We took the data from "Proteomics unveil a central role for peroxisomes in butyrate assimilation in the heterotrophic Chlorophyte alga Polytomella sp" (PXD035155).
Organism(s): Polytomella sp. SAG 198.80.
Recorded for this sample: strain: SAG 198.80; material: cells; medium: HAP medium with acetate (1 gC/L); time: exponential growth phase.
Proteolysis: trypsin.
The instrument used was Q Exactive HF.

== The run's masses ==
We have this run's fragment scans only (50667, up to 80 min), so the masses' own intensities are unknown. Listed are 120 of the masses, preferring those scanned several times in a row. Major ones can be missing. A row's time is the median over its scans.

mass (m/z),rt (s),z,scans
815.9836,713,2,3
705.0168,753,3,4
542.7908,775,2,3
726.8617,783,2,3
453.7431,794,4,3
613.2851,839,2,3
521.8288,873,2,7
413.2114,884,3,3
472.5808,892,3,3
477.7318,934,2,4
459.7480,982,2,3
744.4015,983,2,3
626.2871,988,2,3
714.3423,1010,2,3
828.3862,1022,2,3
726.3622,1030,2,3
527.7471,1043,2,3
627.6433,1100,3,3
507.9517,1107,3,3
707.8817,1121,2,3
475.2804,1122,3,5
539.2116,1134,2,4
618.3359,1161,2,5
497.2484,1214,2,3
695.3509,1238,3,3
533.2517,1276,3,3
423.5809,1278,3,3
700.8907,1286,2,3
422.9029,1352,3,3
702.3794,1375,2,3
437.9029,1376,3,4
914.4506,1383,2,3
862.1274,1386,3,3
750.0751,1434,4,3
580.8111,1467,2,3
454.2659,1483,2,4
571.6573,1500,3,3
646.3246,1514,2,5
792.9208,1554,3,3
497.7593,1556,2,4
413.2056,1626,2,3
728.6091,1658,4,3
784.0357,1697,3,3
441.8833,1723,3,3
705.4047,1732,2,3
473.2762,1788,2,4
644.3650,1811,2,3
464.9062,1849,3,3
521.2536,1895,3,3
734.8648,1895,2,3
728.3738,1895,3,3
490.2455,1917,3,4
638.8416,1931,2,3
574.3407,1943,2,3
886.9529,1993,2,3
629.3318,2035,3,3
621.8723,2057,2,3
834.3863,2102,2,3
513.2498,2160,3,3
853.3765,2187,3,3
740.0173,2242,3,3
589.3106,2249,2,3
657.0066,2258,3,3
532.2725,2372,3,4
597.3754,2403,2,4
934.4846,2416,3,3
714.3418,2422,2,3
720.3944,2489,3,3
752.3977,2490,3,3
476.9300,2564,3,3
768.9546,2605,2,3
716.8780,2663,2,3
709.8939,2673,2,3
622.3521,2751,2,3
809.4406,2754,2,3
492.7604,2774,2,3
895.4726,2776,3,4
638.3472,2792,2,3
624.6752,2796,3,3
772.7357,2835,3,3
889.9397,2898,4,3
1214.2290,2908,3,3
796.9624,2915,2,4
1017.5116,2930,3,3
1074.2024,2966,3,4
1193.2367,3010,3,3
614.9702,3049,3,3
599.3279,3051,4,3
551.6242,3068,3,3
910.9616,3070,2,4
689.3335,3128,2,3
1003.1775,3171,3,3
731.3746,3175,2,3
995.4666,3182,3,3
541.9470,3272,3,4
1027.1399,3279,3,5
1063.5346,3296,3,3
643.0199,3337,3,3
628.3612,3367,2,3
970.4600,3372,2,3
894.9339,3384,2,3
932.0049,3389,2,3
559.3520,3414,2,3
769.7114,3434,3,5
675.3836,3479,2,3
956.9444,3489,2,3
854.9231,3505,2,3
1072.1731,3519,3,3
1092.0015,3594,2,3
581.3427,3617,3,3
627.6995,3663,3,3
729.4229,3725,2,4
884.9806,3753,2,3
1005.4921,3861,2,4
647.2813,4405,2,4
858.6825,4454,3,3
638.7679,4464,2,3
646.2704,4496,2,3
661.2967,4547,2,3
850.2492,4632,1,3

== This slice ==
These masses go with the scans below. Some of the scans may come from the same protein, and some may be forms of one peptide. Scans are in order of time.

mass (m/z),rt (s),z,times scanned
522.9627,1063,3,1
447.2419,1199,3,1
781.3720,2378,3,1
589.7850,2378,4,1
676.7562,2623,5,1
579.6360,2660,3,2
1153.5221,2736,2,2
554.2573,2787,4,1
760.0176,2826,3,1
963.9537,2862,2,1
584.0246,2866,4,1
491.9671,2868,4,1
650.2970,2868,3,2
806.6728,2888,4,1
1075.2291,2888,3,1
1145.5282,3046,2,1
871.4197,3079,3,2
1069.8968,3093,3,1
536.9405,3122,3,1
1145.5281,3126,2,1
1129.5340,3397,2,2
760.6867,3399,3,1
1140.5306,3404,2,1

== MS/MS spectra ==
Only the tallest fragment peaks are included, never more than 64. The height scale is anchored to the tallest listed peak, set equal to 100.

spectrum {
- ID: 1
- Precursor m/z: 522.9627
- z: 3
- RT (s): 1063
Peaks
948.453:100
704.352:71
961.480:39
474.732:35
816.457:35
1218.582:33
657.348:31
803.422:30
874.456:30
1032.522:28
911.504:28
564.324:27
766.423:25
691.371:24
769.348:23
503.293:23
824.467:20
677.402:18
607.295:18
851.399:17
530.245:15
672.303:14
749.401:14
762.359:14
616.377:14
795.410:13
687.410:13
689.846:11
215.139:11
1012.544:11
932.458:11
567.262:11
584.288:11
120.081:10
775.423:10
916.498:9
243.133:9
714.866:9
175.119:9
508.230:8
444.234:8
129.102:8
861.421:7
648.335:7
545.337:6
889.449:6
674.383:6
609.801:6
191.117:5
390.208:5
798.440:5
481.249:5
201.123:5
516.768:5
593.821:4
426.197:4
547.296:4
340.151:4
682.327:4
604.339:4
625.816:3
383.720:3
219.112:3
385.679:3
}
Candidates, best first:
1) VKVNNTSFINFKR | 0.90
Protein: pyruvate decarboxylase (PPAR00522_LOCUS19080, A0A7S0VED7, Polytomella parva)
Ions assigned:
911.504	y7
564.324	y4
824.467	y6
677.402	y5
1012.544	y8
120.081	immonium F
175.119	y1
547.296	y4-NH3

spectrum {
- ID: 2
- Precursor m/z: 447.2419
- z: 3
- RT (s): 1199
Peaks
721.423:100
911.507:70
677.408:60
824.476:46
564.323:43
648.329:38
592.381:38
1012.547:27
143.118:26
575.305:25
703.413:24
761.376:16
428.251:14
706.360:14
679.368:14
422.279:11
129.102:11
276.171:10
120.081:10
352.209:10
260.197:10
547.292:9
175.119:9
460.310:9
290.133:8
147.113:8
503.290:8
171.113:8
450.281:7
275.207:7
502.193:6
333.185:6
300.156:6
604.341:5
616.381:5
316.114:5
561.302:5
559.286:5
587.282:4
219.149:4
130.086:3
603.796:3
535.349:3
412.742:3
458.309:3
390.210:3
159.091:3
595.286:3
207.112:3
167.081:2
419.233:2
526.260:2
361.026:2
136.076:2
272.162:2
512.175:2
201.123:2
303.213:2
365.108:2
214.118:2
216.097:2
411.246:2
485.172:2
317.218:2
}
Compared with scan 1, the neutral mass is about 227.16 Da lighter. Recurring here: that scan's y1, y4, y5, y6, y7 and y8.
Candidates, best first:
1) VNNTSFINFKR | 0.99
Protein: pyruvate decarboxylase (PPAR00522_LOCUS19080, A0A7S0VED7, Polytomella parva)
Ions assigned:
911.507	y7
677.408	y5
824.476	y6
564.323	y4
1012.547	y8
120.081	immonium F
547.292	y4-NH3
175.119	y1
450.281	y3
412.742	y6 2+
390.210	internal-NFK
303.213	y2
214.118	b2

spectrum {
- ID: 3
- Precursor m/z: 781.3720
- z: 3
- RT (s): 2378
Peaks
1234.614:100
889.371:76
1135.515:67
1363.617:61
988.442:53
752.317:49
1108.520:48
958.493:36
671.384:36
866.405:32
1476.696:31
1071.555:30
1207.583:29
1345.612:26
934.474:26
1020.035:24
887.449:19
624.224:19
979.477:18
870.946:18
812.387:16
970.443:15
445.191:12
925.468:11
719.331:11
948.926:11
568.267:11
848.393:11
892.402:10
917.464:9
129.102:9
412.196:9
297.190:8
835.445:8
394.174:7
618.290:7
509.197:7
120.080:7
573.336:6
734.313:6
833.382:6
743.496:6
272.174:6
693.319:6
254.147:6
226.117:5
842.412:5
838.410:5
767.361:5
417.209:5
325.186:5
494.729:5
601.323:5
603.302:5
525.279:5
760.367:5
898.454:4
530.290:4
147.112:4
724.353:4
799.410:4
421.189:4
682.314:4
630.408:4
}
Candidates, best first:
1) KTDTLC[+57.0215]FIEVFVHKDDC[+57.0215]SK | 0.99
Protein: pyruvate decarboxylase (PPAR00522_LOCUS19080, A0A7S0VED7, Polytomella parva)
Ions assigned:
889.371	y7
1135.515	y9
1363.617	y11
988.442	y8
752.317	y6
1108.520	b9
866.405	b7
1476.696	y12
1207.583	b10
1345.612	y11-H2O
624.224	y5
979.477	b8
812.387	y13 2+
970.443	y8-H2O
445.191	y7 2+
719.331	b6
948.926	y15 2+
568.267	y9 2+
848.393	b7-H2O
892.402	y14 2+
917.464	b15 2+
129.102	y1-H2O
394.174	y3
509.197	y4
120.080	immonium F
734.313	y6-H2O
838.410	a7
494.729	y8 2+
147.112	y1
421.189	internal-LC[+57.0215]F
682.314	y11 2+

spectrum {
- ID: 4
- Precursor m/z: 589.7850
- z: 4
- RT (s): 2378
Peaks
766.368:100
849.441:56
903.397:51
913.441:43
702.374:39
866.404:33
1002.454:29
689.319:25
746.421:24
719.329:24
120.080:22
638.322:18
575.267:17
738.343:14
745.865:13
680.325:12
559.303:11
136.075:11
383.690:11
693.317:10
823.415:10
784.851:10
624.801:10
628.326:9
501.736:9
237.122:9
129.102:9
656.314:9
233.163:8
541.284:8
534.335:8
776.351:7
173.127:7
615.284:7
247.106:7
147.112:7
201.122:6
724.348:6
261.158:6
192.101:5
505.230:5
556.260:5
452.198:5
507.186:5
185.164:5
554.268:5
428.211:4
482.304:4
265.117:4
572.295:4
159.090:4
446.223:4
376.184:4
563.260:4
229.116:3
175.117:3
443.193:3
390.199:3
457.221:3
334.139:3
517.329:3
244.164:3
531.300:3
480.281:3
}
Relative to scan 3, the neutral mass is about 14.02 Da heavier. Recurring here: scan 3's b6, b7 and y1. Shifted by that mass, divided by the ion's charge: that scan's y7 to 903.397, y7 2+ to 452.198, y8 to 1002.454, y8 2+ to 501.736, y9 2+ to 575.267.
Candidates, best first:
1) KTDTLC[+57.0215]FIEVFVHKDDC[+71.0371]SK | 0.65
Protein: pyruvate decarboxylase (PPAR00522_LOCUS19080, A0A7S0VED7, Polytomella parva), if the peptide is right
Ions assigned:
903.397	y7
866.404	b7
1002.454	y8
689.319	y11 2+
719.329	b6
120.080	immonium F
575.267	y9 2+
745.865	y12 2+
680.325	y11-H2O 2+
559.303	b5
624.801	y10 2+
501.736	y8 2+
129.102	y1-H2O
541.284	b5-H2O
147.112	y1
452.198	y7 2+
428.211	b4-H2O
446.223	b4
376.184	internal-EVF
443.193	y7-H2O 2+
390.199	internal-FIE

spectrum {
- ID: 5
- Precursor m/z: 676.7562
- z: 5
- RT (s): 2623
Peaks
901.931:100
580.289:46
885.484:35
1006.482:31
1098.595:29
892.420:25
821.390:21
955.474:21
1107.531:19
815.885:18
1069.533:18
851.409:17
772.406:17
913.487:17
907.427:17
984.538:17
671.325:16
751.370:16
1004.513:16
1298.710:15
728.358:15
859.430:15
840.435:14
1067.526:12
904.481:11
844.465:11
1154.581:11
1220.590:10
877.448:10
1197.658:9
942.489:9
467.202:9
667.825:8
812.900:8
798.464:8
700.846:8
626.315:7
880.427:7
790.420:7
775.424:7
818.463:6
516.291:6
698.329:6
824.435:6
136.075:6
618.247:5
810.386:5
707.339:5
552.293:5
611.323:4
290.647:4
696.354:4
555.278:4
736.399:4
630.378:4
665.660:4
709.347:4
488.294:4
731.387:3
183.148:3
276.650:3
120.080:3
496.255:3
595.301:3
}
Candidates, best first:
1) RM[+15.9949]YLPLSEPAPLKDDEPITVNVLFNHVQK | 0.90
Protein: pyruvate decarboxylase (PPAR00522_LOCUS19080, A0A7S0VED7, Polytomella parva)
Ions assigned:
580.289	b4
885.484	y7
1006.482	b8
1098.595	y9
772.406	y6
984.538	y8
1298.710	y11
728.358	b19 3+
859.430	b7-H2O
877.448	b7
1197.658	y10
942.489	b8-CH4SO
467.202	b3
790.420	b6
516.291	b4-CH4SO
698.329	internal-PLKDDE
136.075	immonium Y
552.293	a4
290.647	b4 2+
120.080	immonium F
595.301	internal-PLSEPA

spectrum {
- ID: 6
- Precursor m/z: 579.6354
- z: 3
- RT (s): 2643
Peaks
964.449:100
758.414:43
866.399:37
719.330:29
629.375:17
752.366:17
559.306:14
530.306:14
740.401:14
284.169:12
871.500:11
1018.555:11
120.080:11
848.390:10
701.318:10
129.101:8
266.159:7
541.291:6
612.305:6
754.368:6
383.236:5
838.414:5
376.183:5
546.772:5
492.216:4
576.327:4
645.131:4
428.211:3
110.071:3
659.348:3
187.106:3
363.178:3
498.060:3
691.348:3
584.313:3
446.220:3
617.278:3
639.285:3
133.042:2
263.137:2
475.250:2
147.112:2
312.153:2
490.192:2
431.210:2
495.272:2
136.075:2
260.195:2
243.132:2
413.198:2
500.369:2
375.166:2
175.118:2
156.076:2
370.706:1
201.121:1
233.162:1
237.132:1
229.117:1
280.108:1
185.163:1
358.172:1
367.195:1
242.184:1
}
Relative to scan 3, this peptide measures about 605.21 Da lighter. Shared peaks include that scan's b6, b7 and y1. Moved by the same mass: that scan's y7 to 284.169 (y2 here), y8 to 383.236 (y3 here), y9 to 530.306 (y4 here), y11 to 758.414 (y6 here), y12 to 871.500 (y7 here).
Candidates, best first:
1) KTDTLC[+57.0215]FIEVFVHK | 0.99
Protein: pyruvate decarboxylase (PPAR00522_LOCUS19080, A0A7S0VED7, Polytomella parva)
Ions assigned:
758.414	y6
866.399	b7
719.330	b6
629.375	y5
559.306	b5
530.306	y4
740.401	y6-H2O
284.169	y2
871.500	y7
1018.555	y8
120.080	immonium F
848.390	b7-H2O
701.318	b6-H2O
129.101	y1-H2O
266.159	y2-H2O
541.291	b5-H2O
754.368	y12 2+
383.236	y3
376.183	internal-EVF
428.211	b4-H2O
110.071	immonium H
446.220	b4
133.042	immonium C(cam)
475.250	internal-EVFV
147.112	y1
490.192	internal-DTLC[+57.0215]
431.210	internal-TDTL
243.132	internal-IE
375.166	internal-TLC[+57.0215]
370.706	y6-H2O 2+
201.121	internal-EV-CO
237.132	internal-VH
229.117	internal-EV
358.172	internal-EVF-H2O
Likely interfering peptide: ESIMALKPDLFEGMR [z=3] - y1 175.118, y3 363.178, y4 492.216, y5 639.285, y6 752.366, y8 964.449

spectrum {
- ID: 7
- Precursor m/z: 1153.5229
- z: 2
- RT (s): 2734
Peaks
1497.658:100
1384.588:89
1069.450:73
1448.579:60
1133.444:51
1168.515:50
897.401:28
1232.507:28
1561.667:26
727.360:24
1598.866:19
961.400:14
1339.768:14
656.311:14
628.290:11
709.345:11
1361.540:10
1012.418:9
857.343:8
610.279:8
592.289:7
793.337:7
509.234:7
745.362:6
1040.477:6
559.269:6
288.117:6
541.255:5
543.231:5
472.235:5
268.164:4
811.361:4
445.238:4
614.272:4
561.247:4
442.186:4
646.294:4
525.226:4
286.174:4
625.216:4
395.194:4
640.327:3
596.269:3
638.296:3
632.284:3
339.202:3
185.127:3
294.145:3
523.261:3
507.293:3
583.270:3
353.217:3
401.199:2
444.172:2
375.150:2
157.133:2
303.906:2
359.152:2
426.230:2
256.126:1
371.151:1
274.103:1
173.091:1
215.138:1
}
Candidates, best first:
1) ALTADSSVISEVGDSW[+31.9898]FNTM[+15.9949]K | 0.90
Protein: pyruvate decarboxylase (PPAR00522_LOCUS19080, A0A7S0VED7, Polytomella parva)
Ions assigned:
1384.588	y12-CH4SO
1069.450	y9-CH4SO
1448.579	y12
1133.444	y9
1168.515	y10-CH4SO
897.401	y7-CH4SO
1232.507	y10
1561.667	y13
727.360	b8-H2O
961.400	y7
656.311	y5
628.290	b7-H2O
1361.540	y11
857.343	y6-NH3
509.234	y4
745.362	b8
559.269	b6
288.117	internal-TAD
541.255	b6-H2O
472.235	b5
268.164	b3-H2O
445.238	y4-CH4SO
646.294	b7
286.174	b3
395.194	y3
638.296	y5-H2O
339.202	b4-H2O
185.127	b2
294.145	y2
401.199	internal-LTAD
375.150	internal-TADS
157.133	a2
359.152	internal-VGDS
274.103	internal-ADS

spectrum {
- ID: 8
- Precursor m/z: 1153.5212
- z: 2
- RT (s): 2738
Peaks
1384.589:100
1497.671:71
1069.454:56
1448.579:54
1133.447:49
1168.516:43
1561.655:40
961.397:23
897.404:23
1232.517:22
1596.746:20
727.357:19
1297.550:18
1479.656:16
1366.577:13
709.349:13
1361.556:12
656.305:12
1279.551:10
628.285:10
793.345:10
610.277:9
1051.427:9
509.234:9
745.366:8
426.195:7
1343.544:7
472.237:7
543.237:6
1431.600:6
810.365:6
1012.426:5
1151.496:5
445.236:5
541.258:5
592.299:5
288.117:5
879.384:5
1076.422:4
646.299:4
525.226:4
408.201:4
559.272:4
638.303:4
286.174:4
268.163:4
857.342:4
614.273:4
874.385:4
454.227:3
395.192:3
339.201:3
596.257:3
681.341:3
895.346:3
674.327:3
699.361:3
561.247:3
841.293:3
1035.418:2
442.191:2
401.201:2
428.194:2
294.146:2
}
The same precursor as scan 7 and at about the same time. The peaks in common include that scan's y4, y5, y7, y9, y10, y11, y12 and y13.
Candidates, best first:
1) ALTADSSVISEVGDSW[+31.9898]FNTM[+15.9949]K | 0.90
Protein: pyruvate decarboxylase (PPAR00522_LOCUS19080, A0A7S0VED7, Polytomella parva)
Ions assigned:
1384.589	y12-CH4SO
1497.671	y13-CH4SO
1069.454	y9-CH4SO
1448.579	y12
1133.447	y9
1168.516	y10-CH4SO
1561.655	y13
961.397	y7
897.404	y7-CH4SO
1232.517	y10
1596.746	y14-CH4SO
727.357	b8-H2O
1297.550	y11-CH4SO
1361.556	y11
656.305	y5
628.285	b7-H2O
509.234	y4
745.366	b8
1343.544	y11-H2O
472.237	b5
1012.426	y8-CH4SO
445.236	y4-CH4SO
541.258	b6-H2O
592.299	y5-CH4SO
288.117	internal-TAD
1076.422	y8
646.299	b7
559.272	b6
286.174	b3
268.163	b3-H2O
857.342	y6-NH3
454.227	b5-H2O
395.192	y3
339.201	b4-H2O
401.201	internal-LTAD
294.146	y2

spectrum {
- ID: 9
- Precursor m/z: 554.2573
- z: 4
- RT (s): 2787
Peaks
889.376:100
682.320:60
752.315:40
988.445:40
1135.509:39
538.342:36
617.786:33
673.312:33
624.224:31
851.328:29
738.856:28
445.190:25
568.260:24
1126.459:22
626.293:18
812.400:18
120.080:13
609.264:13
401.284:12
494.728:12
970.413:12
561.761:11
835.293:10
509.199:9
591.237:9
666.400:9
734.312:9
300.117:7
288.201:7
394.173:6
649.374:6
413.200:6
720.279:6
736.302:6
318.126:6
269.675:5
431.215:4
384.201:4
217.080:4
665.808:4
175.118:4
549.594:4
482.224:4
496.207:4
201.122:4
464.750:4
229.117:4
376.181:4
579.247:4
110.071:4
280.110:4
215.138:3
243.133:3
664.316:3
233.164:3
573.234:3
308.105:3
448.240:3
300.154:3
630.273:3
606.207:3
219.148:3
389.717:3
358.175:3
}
Against scan 3, this peptide measures about 128.09 Da lighter. Recurring here: scan 3's y7, y7 2+, y8, y8 2+, y9, y9 2+, y11 2+ and y13 2+. Shifted by that mass: that scan's b6 to 591.237 (b5 here).
Candidates, best first:
1) TDTLC[+57.0215]FIEVFVHKDDC[+57.0215]SK | 0.99
Protein: pyruvate decarboxylase (PPAR00522_LOCUS19080, A0A7S0VED7, Polytomella parva)
Ions assigned:
889.376	y7
682.320	y11 2+
752.315	y6
988.445	y8
1135.509	y9
617.786	y10 2+
673.312	y11-H2O 2+
624.224	y5
738.856	y12 2+
445.190	y7 2+
568.260	y9 2+
812.400	y13 2+
120.080	immonium F
494.728	y8 2+
509.199	y4
591.237	b5
734.312	y6-H2O
300.117	b3-H2O
394.173	y3
413.200	b4-H2O
318.126	b3
431.215	b4
384.201	internal-FVH
217.080	b2
201.122	internal-EV-CO
229.117	internal-EV
376.181	internal-EVF
110.071	immonium H
280.110	internal-C[+57.0215]F-CO
215.138	internal-TL
243.133	internal-IE
573.234	b5-H2O
308.105	internal-C[+57.0215]F
606.207	y5-H2O
358.175	internal-EVF-H2O

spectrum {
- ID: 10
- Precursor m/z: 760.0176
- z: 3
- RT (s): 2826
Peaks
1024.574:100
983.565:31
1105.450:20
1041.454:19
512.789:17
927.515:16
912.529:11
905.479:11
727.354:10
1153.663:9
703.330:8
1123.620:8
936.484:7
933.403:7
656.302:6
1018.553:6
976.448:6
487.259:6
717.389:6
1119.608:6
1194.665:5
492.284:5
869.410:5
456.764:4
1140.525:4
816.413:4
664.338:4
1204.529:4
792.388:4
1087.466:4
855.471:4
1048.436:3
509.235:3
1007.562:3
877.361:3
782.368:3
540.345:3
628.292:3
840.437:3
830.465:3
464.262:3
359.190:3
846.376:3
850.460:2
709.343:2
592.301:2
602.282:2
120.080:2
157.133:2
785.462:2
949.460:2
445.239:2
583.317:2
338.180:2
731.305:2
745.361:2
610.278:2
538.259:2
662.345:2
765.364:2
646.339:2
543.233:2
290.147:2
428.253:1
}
Candidates, best first:
1) ALTADSSVISEVGDSW[+3.9949]FNTM[+15.9949]K | 0.40
Protein: pyruvate decarboxylase (PPAR00522_LOCUS19080, A0A7S0VED7, Polytomella parva), if the peptide is right
Ions assigned:
1105.450	y9
1041.454	y9-CH4SO
727.354	b8-H2O
933.403	y7
656.302	y5
869.410	y7-CH4SO
1140.525	y10-CH4SO
1204.529	y10
1048.436	y8
509.235	y4
628.292	b7-H2O
840.437	b9-H2O
846.376	y6
592.301	y5-CH4SO
120.080	immonium F
157.133	a2
445.239	y4-CH4SO
745.361	b8

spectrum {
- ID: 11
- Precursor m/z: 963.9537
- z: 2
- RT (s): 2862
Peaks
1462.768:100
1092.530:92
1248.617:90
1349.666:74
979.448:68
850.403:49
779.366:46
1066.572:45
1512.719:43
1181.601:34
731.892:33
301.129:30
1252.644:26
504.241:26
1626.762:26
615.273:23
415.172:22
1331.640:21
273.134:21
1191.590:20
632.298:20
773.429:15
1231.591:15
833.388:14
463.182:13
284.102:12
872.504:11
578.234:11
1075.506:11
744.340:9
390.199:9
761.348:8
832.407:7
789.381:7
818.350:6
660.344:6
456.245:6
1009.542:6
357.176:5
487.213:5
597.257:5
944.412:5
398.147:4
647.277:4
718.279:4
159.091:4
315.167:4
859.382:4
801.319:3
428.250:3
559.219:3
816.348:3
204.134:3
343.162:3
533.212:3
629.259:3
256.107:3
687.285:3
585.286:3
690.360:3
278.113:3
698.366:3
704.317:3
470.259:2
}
Candidates, best first:
1) NWNYTGVIEAFQNGEGK | 0.99
Protein: pyruvate decarboxylase (PPAR00522_LOCUS19080, A0A7S0VED7, Polytomella parva)
Ions assigned:
1092.530	y10
1248.617	y12
1349.666	y13
979.448	y9
850.403	y8
779.366	y7
1512.719	y14
301.129	b2
504.241	y5
1626.762	y15
615.273	y6-NH3
415.172	b3
273.134	a2
1191.590	y11
632.298	y6
1231.591	y12-NH3
284.102	b2-NH3
578.234	b4
1075.506	y10-NH3
390.199	y4
761.348	y7-H2O
818.350	b7-NH3
487.213	y5-NH3
398.147	b3-NH3
159.091	immonium W
315.167	y3-H2O
204.134	y2
278.113	internal-NY

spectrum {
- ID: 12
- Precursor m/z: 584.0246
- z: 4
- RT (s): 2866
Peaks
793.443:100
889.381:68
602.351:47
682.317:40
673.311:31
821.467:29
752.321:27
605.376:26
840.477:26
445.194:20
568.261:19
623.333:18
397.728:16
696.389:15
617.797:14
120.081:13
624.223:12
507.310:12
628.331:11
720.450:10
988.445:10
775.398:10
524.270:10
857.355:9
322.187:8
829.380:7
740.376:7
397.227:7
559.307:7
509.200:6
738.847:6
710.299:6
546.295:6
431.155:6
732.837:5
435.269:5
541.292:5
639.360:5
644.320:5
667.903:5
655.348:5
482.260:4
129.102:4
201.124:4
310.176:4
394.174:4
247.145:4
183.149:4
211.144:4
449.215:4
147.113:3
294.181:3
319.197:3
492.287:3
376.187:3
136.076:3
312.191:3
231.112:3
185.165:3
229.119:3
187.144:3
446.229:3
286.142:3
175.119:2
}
Against scan 3, this peptide measures about 9.02 Da lighter. Shared peaks include scan 3's y4, y5, y6, y7, y7 2+, y8, y9 2+ and y11 2+. Shifted by that mass: scan 3's b6 to 710.299.
Candidates, best first:
1) KTDTLC[+47.9847]FIEVFVHKDDC[+57.0215]SK | 0.90
Protein: pyruvate decarboxylase (PPAR00522_LOCUS19080, A0A7S0VED7, Polytomella parva)
Ions assigned:
889.381	y7
682.317	y11 2+
673.311	b11 2+
752.321	y6
445.194	y7 2+
568.261	y9 2+
617.797	y10 2+
120.081	immonium F
624.223	y5
988.445	y8
559.307	b5
509.200	y4
710.299	b6
541.292	b5-H2O
129.102	y1-H2O
394.174	y3
147.113	y1
376.187	internal-EVF
446.229	b4

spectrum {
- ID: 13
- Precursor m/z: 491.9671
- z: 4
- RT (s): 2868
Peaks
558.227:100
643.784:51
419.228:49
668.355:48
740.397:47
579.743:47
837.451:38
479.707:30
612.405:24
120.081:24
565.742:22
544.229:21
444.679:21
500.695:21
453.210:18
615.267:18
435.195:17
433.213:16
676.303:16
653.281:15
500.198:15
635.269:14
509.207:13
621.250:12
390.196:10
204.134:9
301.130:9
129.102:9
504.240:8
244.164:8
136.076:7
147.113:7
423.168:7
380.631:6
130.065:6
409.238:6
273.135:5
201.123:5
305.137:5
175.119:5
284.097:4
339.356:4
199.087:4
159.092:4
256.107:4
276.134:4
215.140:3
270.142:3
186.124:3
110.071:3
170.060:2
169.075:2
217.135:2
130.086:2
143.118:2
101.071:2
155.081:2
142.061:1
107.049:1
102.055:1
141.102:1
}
Against scan 11, the neutral mass is about 37.95 Da heavier. The peaks in common include scan 11's b2, y2, y4 and y5.
Candidates, best first:
1) NWNYTGVIEAFQNGEGK with a calcium ion in place of two protons (+37.947 Da) (unlocalised) | 0.90
Protein: pyruvate decarboxylase (PPAR00522_LOCUS19080, A0A7S0VED7, Polytomella parva)
Ions assigned:
643.784	y12 2+
120.081	immonium F
565.742	y10 2+
500.695	y9-NH3 2+
615.267	y11 2+
500.198	y9-H2O 2+
635.269	y12-NH3 2+
509.207	y9 2+
390.196	y4
204.134	y2
301.130	b2
129.102	y1-H2O
504.240	y5
136.076	immonium Y
147.113	y1
273.135	a2
159.092	immonium W
186.124	y2-H2O
130.086	y1-NH3
101.071	immonium Q
102.055	immonium E

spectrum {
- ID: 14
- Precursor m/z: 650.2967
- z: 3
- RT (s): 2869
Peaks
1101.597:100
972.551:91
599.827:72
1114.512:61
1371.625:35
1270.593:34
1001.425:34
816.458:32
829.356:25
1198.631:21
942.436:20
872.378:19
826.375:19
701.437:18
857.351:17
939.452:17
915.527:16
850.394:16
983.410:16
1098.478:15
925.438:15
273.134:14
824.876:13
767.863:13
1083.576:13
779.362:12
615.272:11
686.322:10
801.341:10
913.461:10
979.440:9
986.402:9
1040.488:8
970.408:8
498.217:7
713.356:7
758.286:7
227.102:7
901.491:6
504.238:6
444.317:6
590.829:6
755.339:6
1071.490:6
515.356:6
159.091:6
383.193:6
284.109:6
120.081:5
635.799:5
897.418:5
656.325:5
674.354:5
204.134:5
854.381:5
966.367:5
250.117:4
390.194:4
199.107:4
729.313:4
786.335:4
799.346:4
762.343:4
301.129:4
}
Compared with scan 11, the neutral mass is about 21.98 Da heavier. Shared peaks include scan 11's b2, y2, y4, y5, y7 and y8. Moved by the same mass: that scan's y9 to 1001.425, y10 to 1114.512, y12 to 1270.593, y13 to 1371.625.
Candidates, best first:
1) NWNYTGVIEAFQNGEGK with a sodium ion in place of a proton (+21.982 Da); the site is not settled | 0.90
Protein: pyruvate decarboxylase (PPAR00522_LOCUS19080, A0A7S0VED7, Polytomella parva)
Ions assigned:
1114.512	y10
1371.625	y13
1270.593	y12
1001.425	y9
850.394	y8
983.410	y9-H2O
273.134	a2
824.876	y15 2+
767.863	y14 2+
779.362	y7
615.272	y6-NH3
686.322	y13 2+
504.238	y5
159.091	immonium W
120.081	immonium F
635.799	y12 2+
204.134	y2
390.194	y4
762.343	y7-NH3
301.129	b2

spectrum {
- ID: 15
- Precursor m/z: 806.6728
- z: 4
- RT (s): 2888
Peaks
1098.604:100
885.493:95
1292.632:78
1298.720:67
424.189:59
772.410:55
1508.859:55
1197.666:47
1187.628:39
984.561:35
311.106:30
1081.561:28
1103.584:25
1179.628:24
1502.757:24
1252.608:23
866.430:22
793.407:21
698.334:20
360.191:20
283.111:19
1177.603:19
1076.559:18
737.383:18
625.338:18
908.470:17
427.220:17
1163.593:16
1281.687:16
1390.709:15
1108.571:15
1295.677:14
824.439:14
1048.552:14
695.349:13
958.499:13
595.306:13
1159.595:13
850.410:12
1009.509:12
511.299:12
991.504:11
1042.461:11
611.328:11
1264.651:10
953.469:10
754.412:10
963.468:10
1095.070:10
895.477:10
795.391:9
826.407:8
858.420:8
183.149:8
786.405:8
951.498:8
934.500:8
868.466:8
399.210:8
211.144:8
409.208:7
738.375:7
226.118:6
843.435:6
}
Against scan 5, the neutral mass is about 156.08 Da lighter. The peaks in common include that scan's y6, y7, y9, y10 and y11. Moved by the same mass: that scan's b8 to 850.410 (b7 here).
Candidates, best first:
1) M[+15.9949]YLPLSEPAPLKDDEPITVNVLFNHVQK | 0.99
Protein: pyruvate decarboxylase (PPAR00522_LOCUS19080, A0A7S0VED7, Polytomella parva)
Ions assigned:
1098.604	y9
885.493	y7
1298.720	y11
424.189	b3
772.410	y6
1508.859	y13
1197.666	y10
1187.628	y21 2+
984.561	y8
311.106	b2
1103.584	y19 2+
698.334	internal-PLKDDE
360.191	b3-CH4SO
283.111	a2
625.338	y5
427.220	internal-PLSE
1281.687	y11-NH3
1295.677	y23 2+
595.306	internal-PLSEPA
850.410	b7
511.299	y4
1095.070	y19-NH3 2+
858.420	b15 2+
183.149	internal-LP-CO
786.405	b7-CH4SO
868.466	y7-NH3
211.144	internal-LP

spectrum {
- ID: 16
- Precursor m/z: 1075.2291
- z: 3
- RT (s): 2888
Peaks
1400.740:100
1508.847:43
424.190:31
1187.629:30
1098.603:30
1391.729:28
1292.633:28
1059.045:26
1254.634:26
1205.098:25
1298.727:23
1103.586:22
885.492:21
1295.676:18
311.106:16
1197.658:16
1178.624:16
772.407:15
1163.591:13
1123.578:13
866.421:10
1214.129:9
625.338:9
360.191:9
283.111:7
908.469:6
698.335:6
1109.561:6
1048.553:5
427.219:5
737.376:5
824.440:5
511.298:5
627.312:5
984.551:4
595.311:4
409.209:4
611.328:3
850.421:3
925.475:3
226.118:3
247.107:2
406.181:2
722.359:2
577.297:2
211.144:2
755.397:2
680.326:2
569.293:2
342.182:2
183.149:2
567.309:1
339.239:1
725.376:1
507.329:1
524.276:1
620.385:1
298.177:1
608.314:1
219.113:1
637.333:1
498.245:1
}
The same neutral mass as scan 15, in a different charge state and at about the same time. Recurring here: scan 15's y8, y9, y10, y11, y13, y19 2+, y21 2+ and y23 2+.
Candidates, best first:
1) M[+15.9949]YLPLSEPAPLKDDEPITVNVLFNHVQK | 0.99
Protein: pyruvate decarboxylase (PPAR00522_LOCUS19080, A0A7S0VED7, Polytomella parva)
Ions assigned:
1400.740	y25 2+
1508.847	y13
424.190	b3
1187.629	y21 2+
1098.603	y9
1391.729	y25-H2O 2+
1298.727	y11
1103.586	y19 2+
885.492	y7
1295.676	y23 2+
311.106	b2
1197.658	y10
1178.624	y21-H2O 2+
772.407	y6
625.338	y5
360.191	b3-CH4SO
283.111	a2
698.335	internal-PLKDDE
427.219	internal-PLSE
511.298	y4
984.551	y8
595.311	internal-PLSEPA
925.475	y16-H2O 2+
247.107	b2-CH4SO
406.181	b3-H2O
211.144	internal-LP
569.293	internal-PLKDD
183.149	internal-LP-CO
339.239	internal-PLK
507.329	internal-PAPLK
298.177	internal-PLS
608.314	y5-NH3
498.245	internal-FNHV

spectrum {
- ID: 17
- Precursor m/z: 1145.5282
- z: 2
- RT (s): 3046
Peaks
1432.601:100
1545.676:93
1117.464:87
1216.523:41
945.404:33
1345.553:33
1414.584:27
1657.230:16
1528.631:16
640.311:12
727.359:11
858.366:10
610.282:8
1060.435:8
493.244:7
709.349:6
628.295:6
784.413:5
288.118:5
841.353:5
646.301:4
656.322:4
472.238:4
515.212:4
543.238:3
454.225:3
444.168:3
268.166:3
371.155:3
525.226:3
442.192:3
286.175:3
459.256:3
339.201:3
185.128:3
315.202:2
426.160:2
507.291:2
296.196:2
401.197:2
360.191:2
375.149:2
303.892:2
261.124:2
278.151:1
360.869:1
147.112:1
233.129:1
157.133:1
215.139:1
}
Relative to scan 8, the neutral mass is about 15.99 Da lighter. The peaks in common include that scan's b3, b5 and b7. Moved by the same mass: scan 8's y4 to 493.244, y5 to 640.311, y7 to 945.404, y8 to 1060.435, y9 to 1117.464.
Candidates, best first:
1) ALTADSSVISEVGDSW[+31.9898]FNTMK | 0.90
Protein: pyruvate decarboxylase (PPAR00522_LOCUS19080, A0A7S0VED7, Polytomella parva)
Ions assigned:
1432.601	y12
1545.676	y13
1117.464	y9
1216.523	y10
945.404	y7
1345.553	y11
1414.584	y12-H2O
1528.631	y13-NH3
640.311	y5
727.359	b8-H2O
858.366	y6
1060.435	y8
493.244	y4
628.295	b7-H2O
288.118	internal-TAD
841.353	y6-NH3
646.301	b7
472.238	b5
454.225	b5-H2O
268.166	b3-H2O
286.175	b3
339.201	b4-H2O
185.128	b2
375.149	internal-TADS
261.124	y2-NH3
278.151	y2
147.112	y1
157.133	a2
215.139	internal-LT

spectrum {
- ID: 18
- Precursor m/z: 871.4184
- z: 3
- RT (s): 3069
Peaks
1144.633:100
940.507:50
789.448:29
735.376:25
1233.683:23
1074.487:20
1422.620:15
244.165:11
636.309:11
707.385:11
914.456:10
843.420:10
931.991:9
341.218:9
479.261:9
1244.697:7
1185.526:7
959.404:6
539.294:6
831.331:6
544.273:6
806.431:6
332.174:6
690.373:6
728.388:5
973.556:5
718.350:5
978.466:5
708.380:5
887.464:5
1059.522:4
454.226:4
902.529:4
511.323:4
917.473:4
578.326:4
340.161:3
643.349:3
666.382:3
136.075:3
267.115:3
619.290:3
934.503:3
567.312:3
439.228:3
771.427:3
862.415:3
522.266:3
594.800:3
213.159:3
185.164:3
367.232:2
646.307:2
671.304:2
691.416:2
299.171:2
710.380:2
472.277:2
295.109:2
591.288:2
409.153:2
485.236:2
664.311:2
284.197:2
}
Candidates, best first:
1) YGSIGWSVGAVLGYQC[+57.0215]ADQQLDPK | 0.90
Protein: pyruvate decarboxylase (PPAR00522_LOCUS19080, A0A7S0VED7, Polytomella parva)
Ions assigned:
1074.487	y9
1422.620	y12
244.165	y2
636.309	a6
914.456	y8
843.420	y7
1185.526	y10-NH3
728.388	y6
978.466	b10
1059.522	b11-H2O
136.075	immonium Y
710.380	y6-H2O
472.277	y4
664.311	b6

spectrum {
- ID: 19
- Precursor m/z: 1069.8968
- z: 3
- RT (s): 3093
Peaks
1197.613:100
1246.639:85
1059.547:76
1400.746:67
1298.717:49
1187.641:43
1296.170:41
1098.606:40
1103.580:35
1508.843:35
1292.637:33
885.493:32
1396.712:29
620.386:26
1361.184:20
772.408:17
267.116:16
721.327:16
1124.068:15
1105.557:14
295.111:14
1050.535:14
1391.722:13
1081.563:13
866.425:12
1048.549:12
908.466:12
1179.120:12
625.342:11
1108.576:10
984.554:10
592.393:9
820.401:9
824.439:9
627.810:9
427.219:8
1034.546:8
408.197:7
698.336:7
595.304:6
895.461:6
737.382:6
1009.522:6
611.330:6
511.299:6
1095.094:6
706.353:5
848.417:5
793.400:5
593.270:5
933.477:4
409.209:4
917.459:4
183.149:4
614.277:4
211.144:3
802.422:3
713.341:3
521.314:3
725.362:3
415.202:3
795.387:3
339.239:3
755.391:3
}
Relative to scan 15, the neutral mass is about 15.99 Da lighter. Shared peaks include scan 15's y5, y6, y7, y8, y9, y11, y13 and y21 2+. Shifted by that mass: scan 15's b2 to 295.111, b3 to 408.197.
Candidates, best first:
1) MYLPLSEPAPLKDDEPITVNVLFNHVQK | 0.90
Protein: pyruvate decarboxylase (PPAR00522_LOCUS19080, A0A7S0VED7, Polytomella parva)
Ions assigned:
1400.746	y25 2+
1298.717	y11
1187.641	y21 2+
1098.606	y9
1508.843	y13
885.493	y7
772.408	y6
267.116	a2
295.111	b2
1179.120	y21-NH3 2+
625.342	y5
984.554	y8
427.219	internal-PLSE
408.197	b3
698.336	internal-PLKDDE
595.304	internal-PLSEPA
511.299	y4
1095.094	y19-NH3 2+
339.239	internal-PLK

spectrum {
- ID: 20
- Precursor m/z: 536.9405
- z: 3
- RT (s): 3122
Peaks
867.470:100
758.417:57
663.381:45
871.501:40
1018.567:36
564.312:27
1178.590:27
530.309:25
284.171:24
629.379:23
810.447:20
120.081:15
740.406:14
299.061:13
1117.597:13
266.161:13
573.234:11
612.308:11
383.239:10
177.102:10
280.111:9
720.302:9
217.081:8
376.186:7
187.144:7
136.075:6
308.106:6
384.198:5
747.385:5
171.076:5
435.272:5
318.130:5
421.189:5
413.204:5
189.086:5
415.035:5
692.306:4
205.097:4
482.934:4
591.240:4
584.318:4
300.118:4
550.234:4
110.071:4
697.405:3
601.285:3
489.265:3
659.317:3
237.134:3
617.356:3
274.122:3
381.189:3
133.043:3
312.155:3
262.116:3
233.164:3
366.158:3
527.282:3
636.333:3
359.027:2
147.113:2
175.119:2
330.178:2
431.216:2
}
Relative to scan 6, the neutral mass is about 128.08 Da lighter. The peaks in common include that scan's y1, y2, y3, y4, y5, y6, y7 and y8. Moved by the same mass: scan 6's b4 to 318.130 (b3 here), b5 to 431.216 (b4 here), b6 to 591.240 (b5 here).
Candidates, best first:
1) TDTLC[+57.0215]FIEVFVHK | 0.99
Protein: pyruvate decarboxylase (PPAR00522_LOCUS19080, A0A7S0VED7, Polytomella parva)
Ions assigned:
758.417	y6
871.501	y7
1018.567	y8
1178.590	y9
530.309	y4
284.171	y2
629.379	y5
120.081	immonium F
740.406	y6-H2O
266.161	y2-H2O
573.234	b5-H2O
383.239	y3
280.111	internal-C[+57.0215]F-CO
720.302	b6-H2O
217.081	b2
376.186	internal-EVF
308.106	internal-C[+57.0215]F
318.130	b3
421.189	internal-LC[+57.0215]F
413.204	b4-H2O
189.086	a2
591.240	b5
300.118	b3-H2O
550.234	internal-C[+57.0215]FIE
110.071	immonium H
237.134	internal-VH
274.122	internal-LC[+57.0215]
133.043	immonium C(cam)
147.113	y1
431.216	b4

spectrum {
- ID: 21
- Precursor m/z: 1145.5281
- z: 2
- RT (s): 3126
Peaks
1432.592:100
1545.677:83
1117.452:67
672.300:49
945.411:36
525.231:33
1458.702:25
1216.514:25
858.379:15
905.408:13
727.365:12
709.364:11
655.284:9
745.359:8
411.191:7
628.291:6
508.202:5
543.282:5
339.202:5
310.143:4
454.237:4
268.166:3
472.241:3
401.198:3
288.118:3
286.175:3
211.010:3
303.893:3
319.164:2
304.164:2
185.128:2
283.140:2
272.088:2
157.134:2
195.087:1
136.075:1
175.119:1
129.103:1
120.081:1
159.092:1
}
Same precursor as scan 17. A modification may sit on another residue here, which would move the fragments between the two sites. The peaks in common include scan 17's b3, b5, y6, y7, y9, y10, y12 and y13.
Candidates, best first:
1) ALTADSSVISEVGDSWFNTM[+31.9898]K | 0.90
Protein: pyruvate decarboxylase (PPAR00522_LOCUS19080, A0A7S0VED7, Polytomella parva)
Ions assigned:
1432.592	y12
1545.677	y13
1117.452	y9
672.300	y5
945.411	y7
525.231	y4
1216.514	y10
858.379	y6
727.365	b8-H2O
655.284	y5-NH3
745.359	b8
411.191	y3
628.291	b7-H2O
508.202	y4-NH3
339.202	b4-H2O
310.143	y2
454.237	b5-H2O
268.166	b3-H2O
472.241	b5
401.198	internal-LTAD
288.118	internal-TAD
286.175	b3
185.128	b2
157.134	a2
129.103	y1-H2O
120.081	immonium F
159.092	immonium W

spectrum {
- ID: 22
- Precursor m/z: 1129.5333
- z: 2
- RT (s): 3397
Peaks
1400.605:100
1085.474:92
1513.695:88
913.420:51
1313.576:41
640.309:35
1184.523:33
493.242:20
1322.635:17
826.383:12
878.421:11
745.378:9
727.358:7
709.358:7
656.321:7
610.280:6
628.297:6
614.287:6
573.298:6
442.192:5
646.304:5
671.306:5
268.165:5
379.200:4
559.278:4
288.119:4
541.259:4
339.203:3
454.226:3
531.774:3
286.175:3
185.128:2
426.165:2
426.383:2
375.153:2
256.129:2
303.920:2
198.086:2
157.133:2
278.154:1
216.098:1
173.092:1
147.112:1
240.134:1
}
Compared with scan 21, this peptide measures about 31.99 Da lighter. Shared peaks include scan 21's b2 and b3. Shifted by that mass: that scan's y2 to 278.154, y3 to 379.200, y4 to 493.242, y5 to 640.309, y6 to 826.383.
Candidates, best first:
1) ALTADSSVISEVGDSWFNTMK | 0.99
Protein: pyruvate decarboxylase (PPAR00522_LOCUS19080, A0A7S0VED7, Polytomella parva)
Ions assigned:
1400.605	y12
1085.474	y9
1513.695	y13
913.420	y7
1313.576	y11
640.309	y5
1184.523	y10
493.242	y4
826.383	y6
745.378	b8
727.358	b8-H2O
628.297	b7-H2O
646.304	b7
268.165	b3-H2O
379.200	y3
559.278	b6
288.119	internal-TAD
541.259	b6-H2O
339.203	b4-H2O
454.226	b5-H2O
286.175	b3
185.128	b2
375.153	internal-TADS
198.086	internal-NT-H2O
157.133	a2
278.154	y2
216.098	internal-NT
173.092	internal-TA
147.112	y1

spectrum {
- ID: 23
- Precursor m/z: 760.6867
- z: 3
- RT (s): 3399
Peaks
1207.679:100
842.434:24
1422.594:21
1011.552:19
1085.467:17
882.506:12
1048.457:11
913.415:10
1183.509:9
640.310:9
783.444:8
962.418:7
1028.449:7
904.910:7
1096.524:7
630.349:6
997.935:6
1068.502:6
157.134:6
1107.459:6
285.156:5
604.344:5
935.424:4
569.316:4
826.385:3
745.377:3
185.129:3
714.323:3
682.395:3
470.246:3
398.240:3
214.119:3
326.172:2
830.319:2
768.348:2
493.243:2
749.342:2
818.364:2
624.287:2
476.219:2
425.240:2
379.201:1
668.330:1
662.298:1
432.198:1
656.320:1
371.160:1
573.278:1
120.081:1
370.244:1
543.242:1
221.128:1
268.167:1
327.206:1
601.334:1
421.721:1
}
Compared with scan 22, the neutral mass is about 21.99 Da heavier. The peaks in common include scan 22's b2, b8, y3, y4, y5, y6, y7 and y9. Shifted by that mass: that scan's y12 to 1422.594.
Candidates, best first:
1) ALTADSSVISEVGDSWFNTMK with a sodium ion in place of a proton (+21.982 Da); the site is not settled | 0.90
Protein: pyruvate decarboxylase (PPAR00522_LOCUS19080, A0A7S0VED7, Polytomella parva)
Ions assigned:
1422.594	y12
1085.467	y9
1048.457	y19 2+
913.415	y7
640.310	y5
962.418	y17 2+
1028.449	y8
904.910	y16 2+
1096.524	b11
997.935	y18 2+
157.134	a2
826.385	y6
745.377	b8
185.129	b2
768.348	y13 2+
493.243	y4
476.219	y4-NH3
379.201	y3
120.081	immonium F
543.242	y9 2+
268.167	b3-H2O

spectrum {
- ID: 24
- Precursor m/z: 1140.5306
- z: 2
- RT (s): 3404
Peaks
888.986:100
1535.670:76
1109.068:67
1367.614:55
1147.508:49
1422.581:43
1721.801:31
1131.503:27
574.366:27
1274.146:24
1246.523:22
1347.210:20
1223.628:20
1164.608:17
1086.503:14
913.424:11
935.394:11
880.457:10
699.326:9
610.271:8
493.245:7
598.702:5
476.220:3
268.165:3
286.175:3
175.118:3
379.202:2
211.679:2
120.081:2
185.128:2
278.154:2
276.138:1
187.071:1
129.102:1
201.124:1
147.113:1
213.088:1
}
The same neutral mass as scan 23, at another charge and at about the same time. Recurring here: that scan's b2, y3, y4, y7 and y12.
Candidates, best first:
1) ALTADSSVISEVGDSWFNTMK, carrying a sodium ion in place of a proton (+21.982 Da) at an undetermined site | 0.90
Protein: pyruvate decarboxylase (PPAR00522_LOCUS19080, A0A7S0VED7, Polytomella parva)
Ions assigned:
1535.670	y13
1367.614	b14
1422.581	y12
1721.801	y15
913.424	y7
493.245	y4
476.220	y4-NH3
268.165	b3-H2O
286.175	b3
379.202	y3
120.081	immonium F
185.128	b2
278.154	y2
129.102	y1-H2O
147.113	y1

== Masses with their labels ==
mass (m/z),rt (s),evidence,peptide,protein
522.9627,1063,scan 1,VKVNNTSFINFKR,pyruvate decarboxylase (A0A7S0VED7)
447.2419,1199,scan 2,VNNTSFINFKR,pyruvate decarboxylase (A0A7S0VED7)
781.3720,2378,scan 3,KTDTLC[+57.0215]FIEVFVHKDDC[+57.0215]SK,pyruvate decarboxylase (A0A7S0VED7)
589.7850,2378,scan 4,KTDTLC[+57.0215]FIEVFVHKDDC[+71.0371]SK (uncertain),"pyruvate decarboxylase (A0A7S0VED7), if the peptide is right"
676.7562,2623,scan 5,RM[+15.9949]YLPLSEPAPLKDDEPITVNVLFNHVQK,pyruvate decarboxylase (A0A7S0VED7)
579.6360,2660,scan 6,KTDTLC[+57.0215]FIEVFVHK,pyruvate decarboxylase (A0A7S0VED7)
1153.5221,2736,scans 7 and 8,ALTADSSVISEVGDSW[+31.9898]FNTM[+15.9949]K,pyruvate decarboxylase (A0A7S0VED7)
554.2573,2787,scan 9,TDTLC[+57.0215]FIEVFVHKDDC[+57.0215]SK,pyruvate decarboxylase (A0A7S0VED7)
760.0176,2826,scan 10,ALTADSSVISEVGDSW[+3.9949]FNTM[+15.9949]K (only a guess),"pyruvate decarboxylase (A0A7S0VED7), if the peptide is right"
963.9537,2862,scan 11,NWNYTGVIEAFQNGEGK,pyruvate decarboxylase (A0A7S0VED7)
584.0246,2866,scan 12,KTDTLC[+47.9847]FIEVFVHKDDC[+57.0215]SK,pyruvate decarboxylase (A0A7S0VED7)
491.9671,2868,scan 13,NWNYTGVIEAFQNGEGK with a calcium ion in place of two protons (+37.947 Da) (unlocalised),pyruvate decarboxylase (A0A7S0VED7)
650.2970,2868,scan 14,"NWNYTGVIEAFQNGEGK, carrying a sodium ion in place of a proton (+21.982 Da) at an undetermined site",pyruvate decarboxylase (A0A7S0VED7)
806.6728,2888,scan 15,M[+15.9949]YLPLSEPAPLKDDEPITVNVLFNHVQK,pyruvate decarboxylase (A0A7S0VED7)
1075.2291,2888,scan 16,M[+15.9949]YLPLSEPAPLKDDEPITVNVLFNHVQK,pyruvate decarboxylase (A0A7S0VED7)
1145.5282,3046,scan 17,ALTADSSVISEVGDSW[+31.9898]FNTMK,pyruvate decarboxylase (A0A7S0VED7)
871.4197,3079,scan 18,YGSIGWSVGAVLGYQC[+57.0215]ADQQLDPK,pyruvate decarboxylase (A0A7S0VED7)
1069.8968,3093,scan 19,MYLPLSEPAPLKDDEPITVNVLFNHVQK,pyruvate decarboxylase (A0A7S0VED7)
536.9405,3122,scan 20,TDTLC[+57.0215]FIEVFVHK,pyruvate decarboxylase (A0A7S0VED7)
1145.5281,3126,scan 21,ALTADSSVISEVGDSWFNTM[+31.9898]K,pyruvate decarboxylase (A0A7S0VED7)
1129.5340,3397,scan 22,ALTADSSVISEVGDSWFNTMK,pyruvate decarboxylase (A0A7S0VED7)
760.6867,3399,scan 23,ALTADSSVISEVGDSWFNTMK with a sodium ion in place of a proton (+21.982 Da); the site is not settled,pyruvate decarboxylase (A0A7S0VED7)
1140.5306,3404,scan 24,ALTADSSVISEVGDSWFNTMK with a sodium ion in place of a proton (+21.982 Da); the site is not settled,pyruvate decarboxylase (A0A7S0VED7)

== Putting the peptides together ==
- Scans 1, 2, 3, 5, 6, 7, 8, 9, 11, 12, 13, 14, 15, 16, 17, 18, 19, 20, 21, 22, 23 and 24: 11 peptides of pyruvate decarboxylase (PPAR00522_LOCUS19080, A0A7S0VED7, Polytomella parva). These scans cover residues 340-401, 416-439, 494-510 and 532-550 of its 570 residues. Scans 4 and 10 may belong here too.